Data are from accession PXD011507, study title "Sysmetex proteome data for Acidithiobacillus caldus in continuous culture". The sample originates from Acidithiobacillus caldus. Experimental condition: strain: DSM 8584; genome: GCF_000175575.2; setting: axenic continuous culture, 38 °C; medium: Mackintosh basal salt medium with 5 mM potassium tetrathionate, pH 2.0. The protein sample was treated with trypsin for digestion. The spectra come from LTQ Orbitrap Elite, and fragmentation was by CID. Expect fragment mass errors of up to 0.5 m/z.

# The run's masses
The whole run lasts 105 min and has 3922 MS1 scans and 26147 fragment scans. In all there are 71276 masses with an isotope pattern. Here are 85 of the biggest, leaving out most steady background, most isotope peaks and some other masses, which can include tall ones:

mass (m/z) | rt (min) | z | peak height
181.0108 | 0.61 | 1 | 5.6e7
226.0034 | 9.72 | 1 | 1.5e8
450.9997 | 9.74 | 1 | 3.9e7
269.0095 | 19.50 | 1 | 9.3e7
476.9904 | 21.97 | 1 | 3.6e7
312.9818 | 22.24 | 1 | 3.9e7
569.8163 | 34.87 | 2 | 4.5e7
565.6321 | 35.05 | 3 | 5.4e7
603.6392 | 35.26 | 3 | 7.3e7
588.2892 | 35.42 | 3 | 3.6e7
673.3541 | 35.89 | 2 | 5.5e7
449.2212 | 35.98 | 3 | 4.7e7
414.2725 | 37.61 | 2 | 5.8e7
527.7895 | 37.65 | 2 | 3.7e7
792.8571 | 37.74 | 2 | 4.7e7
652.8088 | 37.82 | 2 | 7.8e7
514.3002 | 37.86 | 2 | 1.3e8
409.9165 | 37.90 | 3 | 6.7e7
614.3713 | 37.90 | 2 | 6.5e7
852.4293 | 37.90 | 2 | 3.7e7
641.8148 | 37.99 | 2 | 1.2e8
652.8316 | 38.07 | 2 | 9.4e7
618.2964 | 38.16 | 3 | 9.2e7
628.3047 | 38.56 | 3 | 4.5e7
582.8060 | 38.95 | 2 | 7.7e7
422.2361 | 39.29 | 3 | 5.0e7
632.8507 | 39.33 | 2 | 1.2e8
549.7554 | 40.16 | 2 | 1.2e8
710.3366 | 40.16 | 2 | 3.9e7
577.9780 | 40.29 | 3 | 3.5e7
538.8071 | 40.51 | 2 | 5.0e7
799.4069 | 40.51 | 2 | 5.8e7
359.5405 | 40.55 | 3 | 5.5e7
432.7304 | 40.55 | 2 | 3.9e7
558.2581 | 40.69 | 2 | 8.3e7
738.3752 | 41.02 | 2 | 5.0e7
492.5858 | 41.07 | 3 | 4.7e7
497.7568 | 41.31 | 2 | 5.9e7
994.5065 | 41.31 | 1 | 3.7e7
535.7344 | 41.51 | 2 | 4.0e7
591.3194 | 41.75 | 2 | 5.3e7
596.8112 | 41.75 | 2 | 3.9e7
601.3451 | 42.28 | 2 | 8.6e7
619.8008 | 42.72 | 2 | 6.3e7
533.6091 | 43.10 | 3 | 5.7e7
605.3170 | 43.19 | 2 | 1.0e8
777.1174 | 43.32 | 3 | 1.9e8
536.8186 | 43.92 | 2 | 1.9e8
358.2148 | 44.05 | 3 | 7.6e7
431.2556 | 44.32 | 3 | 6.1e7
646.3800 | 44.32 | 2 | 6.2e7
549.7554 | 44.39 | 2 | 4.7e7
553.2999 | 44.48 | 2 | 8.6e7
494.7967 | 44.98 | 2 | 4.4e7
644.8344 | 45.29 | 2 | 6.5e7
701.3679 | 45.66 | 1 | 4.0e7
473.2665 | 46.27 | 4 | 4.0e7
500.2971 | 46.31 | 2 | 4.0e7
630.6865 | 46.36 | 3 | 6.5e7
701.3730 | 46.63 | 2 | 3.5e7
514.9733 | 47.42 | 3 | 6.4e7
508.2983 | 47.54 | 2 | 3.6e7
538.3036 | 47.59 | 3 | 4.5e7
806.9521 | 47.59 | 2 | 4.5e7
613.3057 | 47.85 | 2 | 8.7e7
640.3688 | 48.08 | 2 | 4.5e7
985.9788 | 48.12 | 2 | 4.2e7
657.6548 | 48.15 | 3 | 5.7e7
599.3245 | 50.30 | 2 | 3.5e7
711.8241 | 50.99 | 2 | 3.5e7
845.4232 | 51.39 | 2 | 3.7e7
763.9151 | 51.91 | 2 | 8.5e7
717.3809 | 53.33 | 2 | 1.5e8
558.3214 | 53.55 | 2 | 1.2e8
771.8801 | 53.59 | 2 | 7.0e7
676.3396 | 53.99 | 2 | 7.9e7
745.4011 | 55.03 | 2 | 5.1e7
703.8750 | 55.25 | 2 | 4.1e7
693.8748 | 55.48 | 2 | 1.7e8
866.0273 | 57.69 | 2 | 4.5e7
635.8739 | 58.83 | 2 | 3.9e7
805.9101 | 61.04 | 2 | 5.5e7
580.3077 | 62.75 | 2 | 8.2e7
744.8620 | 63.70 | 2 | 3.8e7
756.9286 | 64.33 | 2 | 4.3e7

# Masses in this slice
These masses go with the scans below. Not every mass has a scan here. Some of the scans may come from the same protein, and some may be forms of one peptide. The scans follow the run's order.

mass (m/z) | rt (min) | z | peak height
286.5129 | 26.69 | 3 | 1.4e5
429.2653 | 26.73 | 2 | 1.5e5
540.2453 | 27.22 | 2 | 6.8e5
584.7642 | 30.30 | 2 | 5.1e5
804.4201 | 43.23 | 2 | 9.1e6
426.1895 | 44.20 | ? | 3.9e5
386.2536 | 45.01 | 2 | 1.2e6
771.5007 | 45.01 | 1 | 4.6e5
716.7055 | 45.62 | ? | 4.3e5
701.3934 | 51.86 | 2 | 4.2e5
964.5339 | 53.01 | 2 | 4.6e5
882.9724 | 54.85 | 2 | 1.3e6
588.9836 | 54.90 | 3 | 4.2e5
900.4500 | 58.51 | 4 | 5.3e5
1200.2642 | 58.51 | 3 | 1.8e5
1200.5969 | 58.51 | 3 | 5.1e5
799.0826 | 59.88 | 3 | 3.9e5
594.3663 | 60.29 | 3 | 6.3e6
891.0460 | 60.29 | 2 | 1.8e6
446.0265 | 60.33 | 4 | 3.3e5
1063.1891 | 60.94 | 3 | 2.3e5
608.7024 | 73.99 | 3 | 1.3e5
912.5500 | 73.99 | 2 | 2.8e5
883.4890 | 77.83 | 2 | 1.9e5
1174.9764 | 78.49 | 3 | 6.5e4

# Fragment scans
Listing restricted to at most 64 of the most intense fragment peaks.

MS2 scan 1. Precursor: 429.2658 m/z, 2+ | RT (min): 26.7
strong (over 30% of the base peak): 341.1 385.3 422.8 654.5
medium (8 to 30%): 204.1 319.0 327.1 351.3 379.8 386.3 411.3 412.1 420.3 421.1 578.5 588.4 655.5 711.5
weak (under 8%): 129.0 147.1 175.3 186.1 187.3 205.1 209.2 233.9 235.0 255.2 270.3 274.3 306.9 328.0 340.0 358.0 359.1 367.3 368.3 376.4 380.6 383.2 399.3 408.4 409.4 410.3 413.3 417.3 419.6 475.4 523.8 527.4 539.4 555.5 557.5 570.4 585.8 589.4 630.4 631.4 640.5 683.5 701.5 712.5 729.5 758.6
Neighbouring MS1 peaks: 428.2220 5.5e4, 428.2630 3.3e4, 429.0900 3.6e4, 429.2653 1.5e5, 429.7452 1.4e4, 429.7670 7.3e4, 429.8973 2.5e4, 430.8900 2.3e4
Peptide call: VGIIRDGK [high]
From: Probable periplasmic serine endoprotease DegP-like (BAE27_02835, A0A1E7YQD3)
Ion assignments:
| m/z | ion |
|---|---|
| 147.1 | y1 |
| 204.1 | y2 |
| 270.3 | b3 |
| 351.3 | y6²⁺ |
| 379.8 | y7²⁺ |
| 420.3 | parent-H2O²⁺ |
| 475.4 | y4 |
| 539.4 | b5 |
| 570.4 | y5-H2O |
| 588.4 | y5 |
| 589.4 | y5 iso1 |
| 654.5 | b6 |
| 655.5 | b6 iso1 |
| 701.5 | y6 |
| 711.5 | b7 |
| 712.5 | b7 iso1 |
| 758.6 | y7 |

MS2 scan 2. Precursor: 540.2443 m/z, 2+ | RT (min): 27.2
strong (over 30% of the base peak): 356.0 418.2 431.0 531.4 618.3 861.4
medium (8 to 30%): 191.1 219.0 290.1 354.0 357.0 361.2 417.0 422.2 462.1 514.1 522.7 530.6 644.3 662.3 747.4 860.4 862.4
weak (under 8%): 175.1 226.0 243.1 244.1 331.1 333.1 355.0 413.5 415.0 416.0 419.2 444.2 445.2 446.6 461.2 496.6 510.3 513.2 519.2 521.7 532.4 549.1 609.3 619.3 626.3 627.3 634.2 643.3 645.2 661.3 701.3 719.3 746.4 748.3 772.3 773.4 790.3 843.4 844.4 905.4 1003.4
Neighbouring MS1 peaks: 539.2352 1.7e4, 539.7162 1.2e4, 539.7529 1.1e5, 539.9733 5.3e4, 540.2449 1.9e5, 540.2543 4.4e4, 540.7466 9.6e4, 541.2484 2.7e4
Peptide call: none found

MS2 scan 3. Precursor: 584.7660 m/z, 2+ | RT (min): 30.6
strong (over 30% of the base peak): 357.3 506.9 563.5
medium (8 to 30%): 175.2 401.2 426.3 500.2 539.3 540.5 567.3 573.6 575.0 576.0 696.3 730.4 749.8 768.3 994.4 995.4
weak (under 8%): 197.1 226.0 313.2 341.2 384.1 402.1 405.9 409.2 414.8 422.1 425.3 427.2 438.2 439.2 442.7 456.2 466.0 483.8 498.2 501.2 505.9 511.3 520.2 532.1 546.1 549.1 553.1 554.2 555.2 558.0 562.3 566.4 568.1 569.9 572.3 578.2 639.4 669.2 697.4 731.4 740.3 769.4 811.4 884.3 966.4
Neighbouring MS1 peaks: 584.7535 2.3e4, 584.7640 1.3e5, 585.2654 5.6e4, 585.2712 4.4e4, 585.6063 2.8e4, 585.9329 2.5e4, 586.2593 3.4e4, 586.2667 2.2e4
Peptide call: no reliable match

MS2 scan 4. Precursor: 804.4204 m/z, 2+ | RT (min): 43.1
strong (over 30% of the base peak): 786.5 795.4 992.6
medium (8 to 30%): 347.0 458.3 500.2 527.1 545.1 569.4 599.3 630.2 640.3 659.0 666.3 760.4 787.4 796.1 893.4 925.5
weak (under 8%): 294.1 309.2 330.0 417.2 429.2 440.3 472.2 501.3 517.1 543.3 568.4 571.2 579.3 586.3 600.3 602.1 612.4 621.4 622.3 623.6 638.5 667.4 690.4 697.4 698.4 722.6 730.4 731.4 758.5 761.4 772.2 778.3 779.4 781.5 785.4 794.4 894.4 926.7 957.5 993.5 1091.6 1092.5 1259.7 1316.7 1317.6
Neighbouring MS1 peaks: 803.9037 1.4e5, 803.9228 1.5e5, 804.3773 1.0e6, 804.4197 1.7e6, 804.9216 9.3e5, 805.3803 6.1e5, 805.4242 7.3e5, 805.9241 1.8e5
Peptide call: QYGPAVVNISTTETK [high]
From: Probable periplasmic serine endoprotease DegP-like (BAE27_02835, A0A1E7YQD3)
Ion assignments:
| m/z | ion |
|---|---|
| 429.2 | b4-NH3 |
| 500.2 | b5-NH3 |
| 501.3 | b5-NH3 iso1 |
| 517.1 | b5 |
| 579.3 | y5 |
| 599.3 | b6-NH3 |
| 600.3 | b6-NH3 iso1 |
| 630.2 | y12²⁺ |
| 659.0 | y13²⁺ |
| 666.3 | y6 |
| 667.4 | y6 iso1 |
| 697.4 | b7-H2O |
| 698.4 | b7-NH3 |
| 779.4 | y7 |
| 795.4 | parent-H2O²⁺ |
| 893.4 | y8 |
| 894.4 | y8 iso1 |
| 925.5 | b9-NH3 |
| 926.7 | b9-NH3 iso1 |
| 992.6 | y9 |
| 993.5 | y9 iso1 |
| 1091.6 | y10 |
| 1092.5 | y10 iso1 |
| 1259.7 | y12 |
| 1316.7 | y13 |
| 1317.6 | y13 iso1 |

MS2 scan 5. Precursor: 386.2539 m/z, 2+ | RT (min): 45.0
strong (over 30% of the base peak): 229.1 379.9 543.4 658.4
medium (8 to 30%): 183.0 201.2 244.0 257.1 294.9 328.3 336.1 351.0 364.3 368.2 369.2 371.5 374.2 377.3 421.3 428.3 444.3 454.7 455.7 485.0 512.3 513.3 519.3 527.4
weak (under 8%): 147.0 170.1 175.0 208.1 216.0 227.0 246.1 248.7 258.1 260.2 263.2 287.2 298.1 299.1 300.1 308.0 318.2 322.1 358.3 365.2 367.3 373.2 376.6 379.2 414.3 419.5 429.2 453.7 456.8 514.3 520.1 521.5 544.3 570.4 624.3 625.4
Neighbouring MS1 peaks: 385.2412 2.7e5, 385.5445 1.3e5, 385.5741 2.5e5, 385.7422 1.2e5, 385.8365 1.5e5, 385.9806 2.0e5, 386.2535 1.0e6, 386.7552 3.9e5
Peptide call: IDVALLK [fairly high]
From: Probable periplasmic serine endoprotease DegP-like (BAE27_02835, A0A1E7YQD3)
Ion assignments:
| m/z | ion |
|---|---|
| 147.0 | y1 |
| 201.2 | a2 |
| 229.1 | b2 |
| 260.2 | y2 |
| 300.1 | a3 |
| 328.3 | b3 |
| 373.2 | y3 |
| 377.3 | parent-H2O²⁺ |
| 444.3 | y4 |
| 512.3 | b5 |
| 543.4 | y5 |
| 544.3 | y5 iso1 |
| 625.4 | b6 |
| 658.4 | y6 |

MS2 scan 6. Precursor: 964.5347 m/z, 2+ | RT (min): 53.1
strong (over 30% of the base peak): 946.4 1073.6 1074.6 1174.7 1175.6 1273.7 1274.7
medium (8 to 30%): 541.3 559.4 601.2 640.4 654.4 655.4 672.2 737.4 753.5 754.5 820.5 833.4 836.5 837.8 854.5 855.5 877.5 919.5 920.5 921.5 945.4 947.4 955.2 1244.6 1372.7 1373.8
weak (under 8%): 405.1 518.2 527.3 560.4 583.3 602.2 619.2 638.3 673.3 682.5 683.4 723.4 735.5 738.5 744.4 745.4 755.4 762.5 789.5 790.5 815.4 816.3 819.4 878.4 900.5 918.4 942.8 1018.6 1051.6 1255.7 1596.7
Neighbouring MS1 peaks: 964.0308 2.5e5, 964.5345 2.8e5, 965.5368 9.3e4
Peptide call: ILAADAVVTPVSSNTALER with an M+1 precursor [fairly high]
From: Phosphomannomutase (BAE27_10500, A0A1E7YLA2)
Ion assignments:
| m/z | ion |
|---|---|
| 527.3 | a6 |
| 654.4 | b7 |
| 655.4 | b7 iso1 |
| 735.5 | b8-H2O |
| 753.5 | b8 |
| 754.5 | b8 iso1 |
| 790.5 | y7 |
| 815.4 | y16²⁺ |
| 836.5 | b9-H2O |
| 854.5 | b9 |
| 855.5 | b9 iso1 |
| 877.5 | y8 |
| 878.4 | y8 iso1 |
| 955.2 | parent-H2O²⁺ |
| 1073.6 | y10 |
| 1074.6 | y10 iso1 |
| 1174.7 | y11 |
| 1175.6 | y11 iso1 |
| 1255.7 | y12-H2O |
| 1273.7 | y12 |
| 1274.7 | y12 iso1 |
| 1372.7 | y13 |
| 1373.8 | y13 iso1 |

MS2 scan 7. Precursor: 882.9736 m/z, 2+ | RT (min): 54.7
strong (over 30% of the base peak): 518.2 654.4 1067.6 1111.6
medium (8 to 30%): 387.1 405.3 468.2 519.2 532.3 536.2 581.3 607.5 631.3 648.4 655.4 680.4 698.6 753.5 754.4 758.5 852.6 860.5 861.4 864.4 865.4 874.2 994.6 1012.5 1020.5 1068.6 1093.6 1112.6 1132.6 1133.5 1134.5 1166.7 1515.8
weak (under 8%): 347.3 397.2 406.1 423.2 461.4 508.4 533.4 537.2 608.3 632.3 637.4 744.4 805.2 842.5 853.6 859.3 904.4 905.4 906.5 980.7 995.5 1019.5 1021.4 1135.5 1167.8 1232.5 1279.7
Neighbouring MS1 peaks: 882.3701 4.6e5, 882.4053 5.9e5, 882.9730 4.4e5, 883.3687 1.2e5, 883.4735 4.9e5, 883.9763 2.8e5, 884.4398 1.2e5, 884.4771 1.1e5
Peptide call: EPMGALVSQVVPNGPAAK [fairly high]
From: Probable periplasmic serine endoprotease DegP-like (BAE27_02835, A0A1E7YQD3)
Ion assignments:
| m/z | ion |
|---|---|
| 387.1 | a4 |
| 397.2 | b4-H2O |
| 468.2 | b5-H2O |
| 581.3 | b6-H2O |
| 637.4 | y7-NH3 |
| 654.4 | y7 |
| 655.4 | y7 iso1 |
| 680.4 | b7-H2O |
| 698.6 | b7 |
| 753.5 | y8 |
| 754.4 | y8 iso1 |
| 852.6 | y9 |
| 853.6 | y9 iso1 |
| 874.2 | parent-H2O²⁺ |
| 994.6 | b10-H2O |
| 1012.5 | b10 |
| 1067.6 | y11 |
| 1068.6 | y11 iso1 |
| 1093.6 | b11-H2O |
| 1111.6 | b11 |
| 1112.6 | b11 iso1 |
| 1166.7 | y12 |
| 1167.8 | y12 iso1 |
| 1279.7 | y13 |

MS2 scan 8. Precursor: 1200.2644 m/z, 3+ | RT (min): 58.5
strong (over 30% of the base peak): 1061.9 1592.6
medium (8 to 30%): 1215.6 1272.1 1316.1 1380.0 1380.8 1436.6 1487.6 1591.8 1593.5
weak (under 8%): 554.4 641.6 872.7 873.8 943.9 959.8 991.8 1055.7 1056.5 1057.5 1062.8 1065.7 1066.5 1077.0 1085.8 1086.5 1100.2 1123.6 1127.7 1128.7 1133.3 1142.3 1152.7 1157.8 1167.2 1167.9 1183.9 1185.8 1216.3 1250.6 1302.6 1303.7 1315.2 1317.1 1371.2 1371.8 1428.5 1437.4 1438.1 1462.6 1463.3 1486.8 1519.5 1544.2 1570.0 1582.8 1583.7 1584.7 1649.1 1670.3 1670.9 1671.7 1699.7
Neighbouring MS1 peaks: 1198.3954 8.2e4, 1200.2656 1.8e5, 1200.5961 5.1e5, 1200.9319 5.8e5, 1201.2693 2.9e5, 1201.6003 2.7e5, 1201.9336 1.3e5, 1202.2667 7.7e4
Peptide call: AMTLPITIESLPSDMNAKDEGQEPASPSQKGDIK [fairly high]
From: Probable periplasmic serine endoprotease DegP-like (BAE27_02835, A0A1E7YQD3)
Ion assignments:
| m/z | ion |
|---|---|
| 1061.9 | y30³⁺ |
| 1065.7 | y20²⁺ |
| 1127.7 | y11 |
| 1128.7 | y11 iso1 |
| 1215.6 | y23²⁺ |
| 1315.2 | y25²⁺ |
| 1380.0 | y26²⁺ |
| 1436.6 | y27²⁺ |
| 1486.8 | y28²⁺ |
| 1591.8 | y30²⁺ |
| 1670.3 | b32²⁺ |

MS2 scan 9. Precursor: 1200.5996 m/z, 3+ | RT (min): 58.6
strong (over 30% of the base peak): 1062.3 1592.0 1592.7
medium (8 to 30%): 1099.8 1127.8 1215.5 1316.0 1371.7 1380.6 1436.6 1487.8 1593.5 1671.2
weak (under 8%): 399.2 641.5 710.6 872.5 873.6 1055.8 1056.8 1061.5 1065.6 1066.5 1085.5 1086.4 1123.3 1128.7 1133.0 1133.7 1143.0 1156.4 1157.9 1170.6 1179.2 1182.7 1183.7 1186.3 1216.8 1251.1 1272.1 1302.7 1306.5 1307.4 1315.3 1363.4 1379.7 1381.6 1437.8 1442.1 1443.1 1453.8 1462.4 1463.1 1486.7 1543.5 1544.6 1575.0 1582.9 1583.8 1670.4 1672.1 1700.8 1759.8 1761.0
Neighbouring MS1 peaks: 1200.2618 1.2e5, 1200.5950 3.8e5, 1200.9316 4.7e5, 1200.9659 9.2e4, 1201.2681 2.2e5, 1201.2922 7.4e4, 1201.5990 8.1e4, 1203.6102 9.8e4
Peptide call: AMTLPITIESLPSDMNAKDEGQEPASPSQKGDIK with an M+1 precursor [fairly high]
From: Probable periplasmic serine endoprotease DegP-like (BAE27_02835, A0A1E7YQD3)
Ion assignments:
| m/z | ion |
|---|---|
| 399.2 | b4-H2O |
| 872.5 | y8 |
| 873.6 | y8 iso1 |
| 1065.6 | y20²⁺ |
| 1123.3 | y21²⁺ |
| 1127.8 | y11 |
| 1128.7 | y11 iso1 |
| 1170.6 | b11 |
| 1215.5 | y23²⁺ |
| 1315.3 | y25²⁺ |
| 1379.7 | y26²⁺ |
| 1436.6 | y27²⁺ |
| 1486.7 | y28²⁺ |
| 1543.5 | y29²⁺ |
| 1592.0 | y30²⁺ |
| 1670.4 | b32²⁺ |

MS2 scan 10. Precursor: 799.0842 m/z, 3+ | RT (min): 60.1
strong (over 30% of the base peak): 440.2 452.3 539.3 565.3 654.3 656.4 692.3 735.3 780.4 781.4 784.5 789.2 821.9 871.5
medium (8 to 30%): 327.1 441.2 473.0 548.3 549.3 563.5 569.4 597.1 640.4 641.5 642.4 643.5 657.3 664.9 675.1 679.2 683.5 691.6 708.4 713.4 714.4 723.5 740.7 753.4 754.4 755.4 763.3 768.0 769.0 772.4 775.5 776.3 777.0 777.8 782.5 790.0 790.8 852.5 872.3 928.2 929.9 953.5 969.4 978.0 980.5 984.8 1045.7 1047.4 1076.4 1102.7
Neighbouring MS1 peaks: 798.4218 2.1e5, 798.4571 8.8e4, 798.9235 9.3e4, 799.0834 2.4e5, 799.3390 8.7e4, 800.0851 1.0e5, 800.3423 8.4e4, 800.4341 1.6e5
Compared with scan 7, this peptide measures about 630.30 Da heavier. Shared peaks include that scan's y7, y8 and y9.
Peptide call: SFHMKEPMGALVSQVVPNGPAAK [fairly high]
From: Probable periplasmic serine endoprotease DegP-like (BAE27_02835, A0A1E7YQD3)
Ion assignments:
| m/z | ion |
|---|---|
| 539.3 | y6-H2O |
| 640.4 | y13²⁺ |
| 654.3 | y7 |
| 664.9 | b12²⁺ |
| 708.4 | b13²⁺ |
| 735.3 | y8-H2O |
| 753.4 | y8 |
| 754.4 | y8 iso1 |
| 772.4 | b14²⁺ |
| 821.9 | b15²⁺ |
| 852.5 | y9 |
| 871.5 | b16²⁺ |
| 980.5 | y10 |

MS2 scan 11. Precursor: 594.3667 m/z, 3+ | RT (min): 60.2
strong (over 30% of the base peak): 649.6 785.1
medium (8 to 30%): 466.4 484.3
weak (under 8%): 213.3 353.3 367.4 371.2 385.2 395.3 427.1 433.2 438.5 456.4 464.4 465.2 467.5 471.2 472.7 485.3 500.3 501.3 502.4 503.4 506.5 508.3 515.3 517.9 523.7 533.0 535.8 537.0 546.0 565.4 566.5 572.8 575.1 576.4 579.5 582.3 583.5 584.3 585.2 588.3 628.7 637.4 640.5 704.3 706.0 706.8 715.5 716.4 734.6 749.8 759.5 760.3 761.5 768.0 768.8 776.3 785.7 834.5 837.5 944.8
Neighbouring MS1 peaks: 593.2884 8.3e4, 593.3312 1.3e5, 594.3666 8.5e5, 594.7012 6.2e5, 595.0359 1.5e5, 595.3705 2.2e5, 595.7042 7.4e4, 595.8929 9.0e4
Peptide call: IVASLPAGQPIPVLLHR [high]
From: Probable periplasmic serine endoprotease DegP-like (BAE27_02835, A0A1E7YQD3)
Ion assignments:
| m/z | ion |
|---|---|
| 353.3 | b4-H2O |
| 371.2 | b4 |
| 456.4 | a5 |
| 466.4 | b5-H2O |
| 467.5 | b5-H2O iso1 |
| 484.3 | b5 |
| 485.3 | b5 iso1 |
| 565.4 | y10²⁺ |
| 649.6 | y12²⁺ |
| 706.0 | y13²⁺ |
| 734.6 | y6 |
| 749.8 | y14²⁺ |
| 785.1 | y15²⁺ |
| 944.8 | y8 |

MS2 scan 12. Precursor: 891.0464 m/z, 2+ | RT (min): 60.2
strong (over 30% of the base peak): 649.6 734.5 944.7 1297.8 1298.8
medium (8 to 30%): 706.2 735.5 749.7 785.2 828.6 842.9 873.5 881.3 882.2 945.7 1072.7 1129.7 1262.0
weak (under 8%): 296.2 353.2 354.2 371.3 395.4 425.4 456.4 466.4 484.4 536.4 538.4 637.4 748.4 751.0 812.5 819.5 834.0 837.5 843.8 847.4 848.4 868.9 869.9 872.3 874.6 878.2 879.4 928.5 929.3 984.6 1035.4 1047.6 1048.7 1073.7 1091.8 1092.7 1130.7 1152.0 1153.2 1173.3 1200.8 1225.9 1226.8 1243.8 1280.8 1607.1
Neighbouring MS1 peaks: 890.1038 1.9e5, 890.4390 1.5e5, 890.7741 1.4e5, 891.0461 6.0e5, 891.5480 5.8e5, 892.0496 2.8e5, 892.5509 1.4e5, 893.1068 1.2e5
Same neutral mass as scan 11, at another charge and at about the same time. Recurring here: scan 11's b4, b5, y6, y8, y12²⁺, y13²⁺, y14²⁺ and y15²⁺.
Peptide call: IVASLPAGQPIPVLLHR [high]
From: Probable periplasmic serine endoprotease DegP-like (BAE27_02835, A0A1E7YQD3)
Ion assignments:
| m/z | ion |
|---|---|
| 353.2 | b4-H2O |
| 371.3 | b4 |
| 425.4 | y3 |
| 456.4 | a5 |
| 466.4 | b5-H2O |
| 484.4 | b5 |
| 538.4 | y4 |
| 637.4 | y5 |
| 649.6 | y12²⁺ |
| 706.2 | y13²⁺ |
| 734.5 | y6 |
| 735.5 | y6 iso1 |
| 749.7 | y14²⁺ |
| 785.2 | y15²⁺ |
| 819.5 | b9-H2O |
| 837.5 | b9 |
| 882.2 | parent-H2O²⁺ |
| 944.7 | y8 |
| 945.7 | y8 iso1 |
| 1047.6 | b11 |
| 1048.7 | b11 iso1 |
| 1072.7 | y9 |
| 1073.7 | y9 iso1 |
| 1129.7 | y10 |
| 1130.7 | y10 iso1 |
| 1200.8 | y11 |
| 1243.8 | b13 |
| 1280.8 | y12-NH3 |
| 1297.8 | y12 |
| 1298.8 | y12 iso1 |
| 1607.1 | b16 |

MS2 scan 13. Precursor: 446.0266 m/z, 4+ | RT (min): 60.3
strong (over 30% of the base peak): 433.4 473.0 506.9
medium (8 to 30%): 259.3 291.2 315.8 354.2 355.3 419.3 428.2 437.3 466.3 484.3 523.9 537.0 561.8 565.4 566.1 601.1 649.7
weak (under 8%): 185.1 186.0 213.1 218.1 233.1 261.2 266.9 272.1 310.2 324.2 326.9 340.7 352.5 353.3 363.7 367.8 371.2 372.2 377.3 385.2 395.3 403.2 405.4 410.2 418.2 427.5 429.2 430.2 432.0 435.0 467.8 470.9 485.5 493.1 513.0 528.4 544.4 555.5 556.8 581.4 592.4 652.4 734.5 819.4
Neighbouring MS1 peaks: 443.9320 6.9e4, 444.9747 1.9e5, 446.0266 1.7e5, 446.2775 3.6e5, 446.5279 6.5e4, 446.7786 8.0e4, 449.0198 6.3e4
The same neutral mass as scan 12, in a different charge state and at about the same time. Shared peaks include scan 12's b4, b5, y6 and y12²⁺.
Peptide call: IVASLPAGQPIPVLLHR [high]
From: Probable periplasmic serine endoprotease DegP-like (BAE27_02835, A0A1E7YQD3)
Ion assignments:
| m/z | ion |
|---|---|
| 185.1 | a2 |
| 291.2 | b6²⁺ |
| 315.8 | y8³⁺ |
| 355.3 | b8²⁺ |
| 371.2 | b4 |
| 419.3 | b9²⁺ |
| 433.4 | y12³⁺ |
| 466.3 | b5-H2O |
| 473.0 | y8²⁺ |
| 484.3 | b5 |
| 485.5 | b5 iso1 |
| 523.9 | y15³⁺ |
| 537.0 | y9²⁺ |
| 565.4 | y10²⁺ |
| 581.4 | b6 |
| 601.1 | y11²⁺ |
| 649.7 | y12²⁺ |
| 652.4 | b7 |
| 734.5 | y6 |

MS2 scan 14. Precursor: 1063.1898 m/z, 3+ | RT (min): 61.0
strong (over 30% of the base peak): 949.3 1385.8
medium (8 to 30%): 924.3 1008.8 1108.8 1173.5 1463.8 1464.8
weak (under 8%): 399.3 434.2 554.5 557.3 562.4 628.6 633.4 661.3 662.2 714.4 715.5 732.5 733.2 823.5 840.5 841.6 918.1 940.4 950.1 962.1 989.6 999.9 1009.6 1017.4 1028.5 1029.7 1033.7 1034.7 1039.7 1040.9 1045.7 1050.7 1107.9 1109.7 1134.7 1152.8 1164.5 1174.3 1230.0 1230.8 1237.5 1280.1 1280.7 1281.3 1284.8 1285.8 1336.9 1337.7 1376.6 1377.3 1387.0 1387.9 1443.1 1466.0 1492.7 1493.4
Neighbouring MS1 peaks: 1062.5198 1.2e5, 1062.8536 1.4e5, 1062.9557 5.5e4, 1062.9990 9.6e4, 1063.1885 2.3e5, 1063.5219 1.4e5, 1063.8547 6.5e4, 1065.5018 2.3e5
Peptide call: AMTLPITIESLPSDMN(deam)AKDEGQEPASPSQK with an M+1 precursor [medium]; else AMTLPITIESLPSDMNAKDEGQ(deam)EPASPSQK with an M+1 precursor [very low]; else AMTLPITIESLPSDMNAKDEGQEPASPSQ(deam)K with an M+1 precursor [very low]
From: Probable periplasmic serine endoprotease DegP-like (BAE27_02835, A0A1E7YQD3)
Ion assignments (first sequence):
| m/z | ion |
|---|---|
| 714.4 | y7 |
| 715.5 | y7 iso1 |
| 924.3 | y26³⁺ |
| 949.3 | b18-H2O²⁺ |
| 962.1 | y27³⁺ |
| 1008.8 | y19²⁺ |
| 1108.8 | b21²⁺ |
| 1173.5 | y22²⁺ |
| 1230.0 | y23²⁺ |
| 1280.7 | y24²⁺ |
| 1385.8 | y26²⁺ |
| 1492.7 | y28²⁺ |

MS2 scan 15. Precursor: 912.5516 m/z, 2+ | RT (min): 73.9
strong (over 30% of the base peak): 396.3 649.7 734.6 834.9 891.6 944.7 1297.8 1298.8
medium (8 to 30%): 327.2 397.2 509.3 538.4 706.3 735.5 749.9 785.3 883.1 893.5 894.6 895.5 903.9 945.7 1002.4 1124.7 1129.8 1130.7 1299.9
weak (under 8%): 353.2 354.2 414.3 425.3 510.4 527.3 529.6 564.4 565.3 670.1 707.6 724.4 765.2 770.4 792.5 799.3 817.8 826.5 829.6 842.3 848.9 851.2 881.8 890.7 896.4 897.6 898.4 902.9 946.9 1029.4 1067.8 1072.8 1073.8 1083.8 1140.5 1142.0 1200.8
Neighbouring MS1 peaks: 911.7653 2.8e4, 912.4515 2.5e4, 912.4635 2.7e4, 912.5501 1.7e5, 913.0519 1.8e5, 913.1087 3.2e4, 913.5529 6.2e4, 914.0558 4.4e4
Against scan 11, this peptide measures about 43.01 Da heavier. Shared peaks include scan 11's y6, y8, y12²⁺, y13²⁺, y14²⁺ and y15²⁺. Moved by the same mass: scan 11's b4 to 414.3, b5 to 527.3.
Peptide call: (carb)-IVASLPAGQPIPVLLHR [fairly high]
From: Probable periplasmic serine endoprotease DegP-like (BAE27_02835, A0A1E7YQD3)
Ion assignments:
| m/z | ion |
|---|---|
| 327.2 | b3 |
| 396.3 | b4-H2O |
| 397.2 | b4-H2O iso1 |
| 414.3 | b4 |
| 425.3 | y3 |
| 509.3 | b5-H2O |
| 527.3 | b5 |
| 538.4 | y4 |
| 649.7 | y12²⁺ |
| 706.3 | y13²⁺ |
| 734.6 | y6 |
| 735.5 | y6 iso1 |
| 749.9 | y14²⁺ |
| 785.3 | y15²⁺ |
| 829.6 | y7-H2O |
| 834.9 | y16²⁺ |
| 903.9 | parent-H2O²⁺ |
| 944.7 | y8 |
| 945.7 | y8 iso1 |
| 1129.8 | y10 |
| 1130.7 | y10 iso1 |
| 1200.8 | y11 |
| 1297.8 | y12 |
| 1298.8 | y12 iso1 |

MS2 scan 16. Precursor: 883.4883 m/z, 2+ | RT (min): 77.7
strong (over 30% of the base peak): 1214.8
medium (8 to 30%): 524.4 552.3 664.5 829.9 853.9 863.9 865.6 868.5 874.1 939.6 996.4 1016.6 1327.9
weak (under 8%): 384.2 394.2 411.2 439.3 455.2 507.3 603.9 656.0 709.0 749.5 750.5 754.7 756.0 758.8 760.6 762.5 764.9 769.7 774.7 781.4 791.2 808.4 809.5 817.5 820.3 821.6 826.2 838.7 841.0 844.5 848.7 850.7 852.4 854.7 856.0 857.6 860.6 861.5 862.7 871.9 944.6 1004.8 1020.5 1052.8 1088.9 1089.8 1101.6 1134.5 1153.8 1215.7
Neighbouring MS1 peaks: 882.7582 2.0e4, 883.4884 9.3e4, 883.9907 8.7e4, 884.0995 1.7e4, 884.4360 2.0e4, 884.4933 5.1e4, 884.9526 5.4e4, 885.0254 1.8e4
Peptide call: FAGYLPTPALALAGFTR [high]
From: Phosphomannomutase (BAE27_10500, A0A1E7YLA2)
Ion assignments:
| m/z | ion |
|---|---|
| 411.2 | a4 |
| 439.3 | b4 |
| 524.4 | a5 |
| 552.3 | b5 |
| 664.5 | y6 |
| 750.5 | b7 |
| 848.7 | y8 |
| 1016.6 | y10 |
| 1214.8 | y12 |
| 1215.7 | b12 |
| 1327.9 | y13 |

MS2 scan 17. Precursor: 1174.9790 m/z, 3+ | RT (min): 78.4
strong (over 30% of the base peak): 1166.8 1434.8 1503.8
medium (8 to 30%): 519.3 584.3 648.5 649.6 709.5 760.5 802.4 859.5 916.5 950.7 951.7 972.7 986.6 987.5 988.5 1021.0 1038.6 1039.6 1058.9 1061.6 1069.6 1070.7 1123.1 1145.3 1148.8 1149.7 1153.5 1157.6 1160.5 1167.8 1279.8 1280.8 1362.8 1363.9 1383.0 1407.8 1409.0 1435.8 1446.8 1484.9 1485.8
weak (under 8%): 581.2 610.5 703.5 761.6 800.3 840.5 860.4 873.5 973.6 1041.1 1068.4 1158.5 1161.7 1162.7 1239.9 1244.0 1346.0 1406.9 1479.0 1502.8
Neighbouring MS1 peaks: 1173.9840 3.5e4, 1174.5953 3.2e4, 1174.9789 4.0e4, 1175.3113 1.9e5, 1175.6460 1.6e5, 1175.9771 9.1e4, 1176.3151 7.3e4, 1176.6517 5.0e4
Peptide call: AGIKPGDVIVSFDGQPVYNSAQLPPLVGALPAGFK [fairly high]
From: Probable periplasmic serine endoprotease DegP-like (BAE27_02835, A0A1E7YQD3)
Ion assignments:
| m/z | ion |
|---|---|
| 519.3 | y5 |
| 703.5 | y7 |
| 760.5 | y8 |
| 761.6 | y8 iso1 |
| 840.5 | y17²⁺ |
| 859.5 | y9 |
| 950.7 | b10 |
| 972.7 | y10 |
| 973.6 | y10 iso1 |
| 1058.9 | b21²⁺ |
| 1069.6 | y11 |
| 1148.8 | y12-H2O |
| 1166.8 | y12 |
| 1167.8 | y12 iso1 |
| 1244.0 | y24²⁺ |
| 1279.8 | y13 |
| 1280.8 | y13 iso1 |
| 1407.8 | y14 |
| 1479.0 | y15 |
| 1484.9 | b15 |
| 1485.8 | b15 iso1 |
| 1502.8 | b30²⁺ |

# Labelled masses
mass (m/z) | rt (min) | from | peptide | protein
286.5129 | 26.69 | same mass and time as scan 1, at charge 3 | VGIIRDGK | Probable periplasmic serine endoprotease DegP-like (A0A1E7YQD3)
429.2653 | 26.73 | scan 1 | VGIIRDGK | Probable periplasmic serine endoprotease DegP-like (A0A1E7YQD3)
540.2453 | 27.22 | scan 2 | unknown | -
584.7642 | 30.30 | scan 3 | unknown | -
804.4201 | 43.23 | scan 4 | QYGPAVVNISTTETK | Probable periplasmic serine endoprotease DegP-like (A0A1E7YQD3)
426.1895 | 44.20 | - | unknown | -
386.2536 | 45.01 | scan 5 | IDVALLK | Probable periplasmic serine endoprotease DegP-like (A0A1E7YQD3)
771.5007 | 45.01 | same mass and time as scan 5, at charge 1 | IDVALLK | Probable periplasmic serine endoprotease DegP-like (A0A1E7YQD3)
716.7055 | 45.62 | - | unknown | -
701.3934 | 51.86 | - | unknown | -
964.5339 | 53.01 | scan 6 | ILAADAVVTPVSSNTALER with an M+1 precursor | Phosphomannomutase (A0A1E7YLA2)
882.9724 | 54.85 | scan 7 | EPMGALVSQVVPNGPAAK | Probable periplasmic serine endoprotease DegP-like (A0A1E7YQD3)
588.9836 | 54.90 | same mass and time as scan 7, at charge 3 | EPMGALVSQVVPNGPAAK | Probable periplasmic serine endoprotease DegP-like (A0A1E7YQD3)
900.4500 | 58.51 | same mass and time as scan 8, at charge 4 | AMTLPITIESLPSDMNAKDEGQEPASPSQKGDIK | Probable periplasmic serine endoprotease DegP-like (A0A1E7YQD3)
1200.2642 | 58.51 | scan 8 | AMTLPITIESLPSDMNAKDEGQEPASPSQKGDIK | Probable periplasmic serine endoprotease DegP-like (A0A1E7YQD3)
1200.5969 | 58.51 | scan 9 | AMTLPITIESLPSDMNAKDEGQEPASPSQKGDIK with an M+1 precursor | Probable periplasmic serine endoprotease DegP-like (A0A1E7YQD3)
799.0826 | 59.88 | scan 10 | SFHMKEPMGALVSQVVPNGPAAK | Probable periplasmic serine endoprotease DegP-like (A0A1E7YQD3)
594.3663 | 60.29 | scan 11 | IVASLPAGQPIPVLLHR | Probable periplasmic serine endoprotease DegP-like (A0A1E7YQD3)
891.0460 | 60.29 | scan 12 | IVASLPAGQPIPVLLHR | Probable periplasmic serine endoprotease DegP-like (A0A1E7YQD3)
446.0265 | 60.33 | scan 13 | IVASLPAGQPIPVLLHR | Probable periplasmic serine endoprotease DegP-like (A0A1E7YQD3)
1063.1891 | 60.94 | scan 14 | AMTLPITIESLPSDMN(deam)AKDEGQEPASPSQK with an M+1 precursor (uncertain) | Probable periplasmic serine endoprotease DegP-like (A0A1E7YQD3)
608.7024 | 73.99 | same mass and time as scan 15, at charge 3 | (carb)-IVASLPAGQPIPVLLHR | Probable periplasmic serine endoprotease DegP-like (A0A1E7YQD3)
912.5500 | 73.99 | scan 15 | (carb)-IVASLPAGQPIPVLLHR | Probable periplasmic serine endoprotease DegP-like (A0A1E7YQD3)
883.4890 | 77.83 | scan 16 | FAGYLPTPALALAGFTR | Phosphomannomutase (A0A1E7YLA2)
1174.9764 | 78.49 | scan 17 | AGIKPGDVIVSFDGQPVYNSAQLPPLVGALPAGFK | Probable periplasmic serine endoprotease DegP-like (A0A1E7YQD3)

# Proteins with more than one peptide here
- Scans 1, 4, 5, 7, 8, 9, 10, 11, 12, 13, 14, 15 and 17: 9 peptides of Probable periplasmic serine endoprotease DegP-like (BAE27_02835, A0A1E7YQD3). These scans cover residues 52-66, 156-162, 299-356, 359-400 and 461-477 of its 490 residues.
- Scans 6 and 16: 2 peptides of Phosphomannomutase (BAE27_10500, A0A1E7YLA2). These scans cover residues 74-90 and 272-290 of its 485 residues.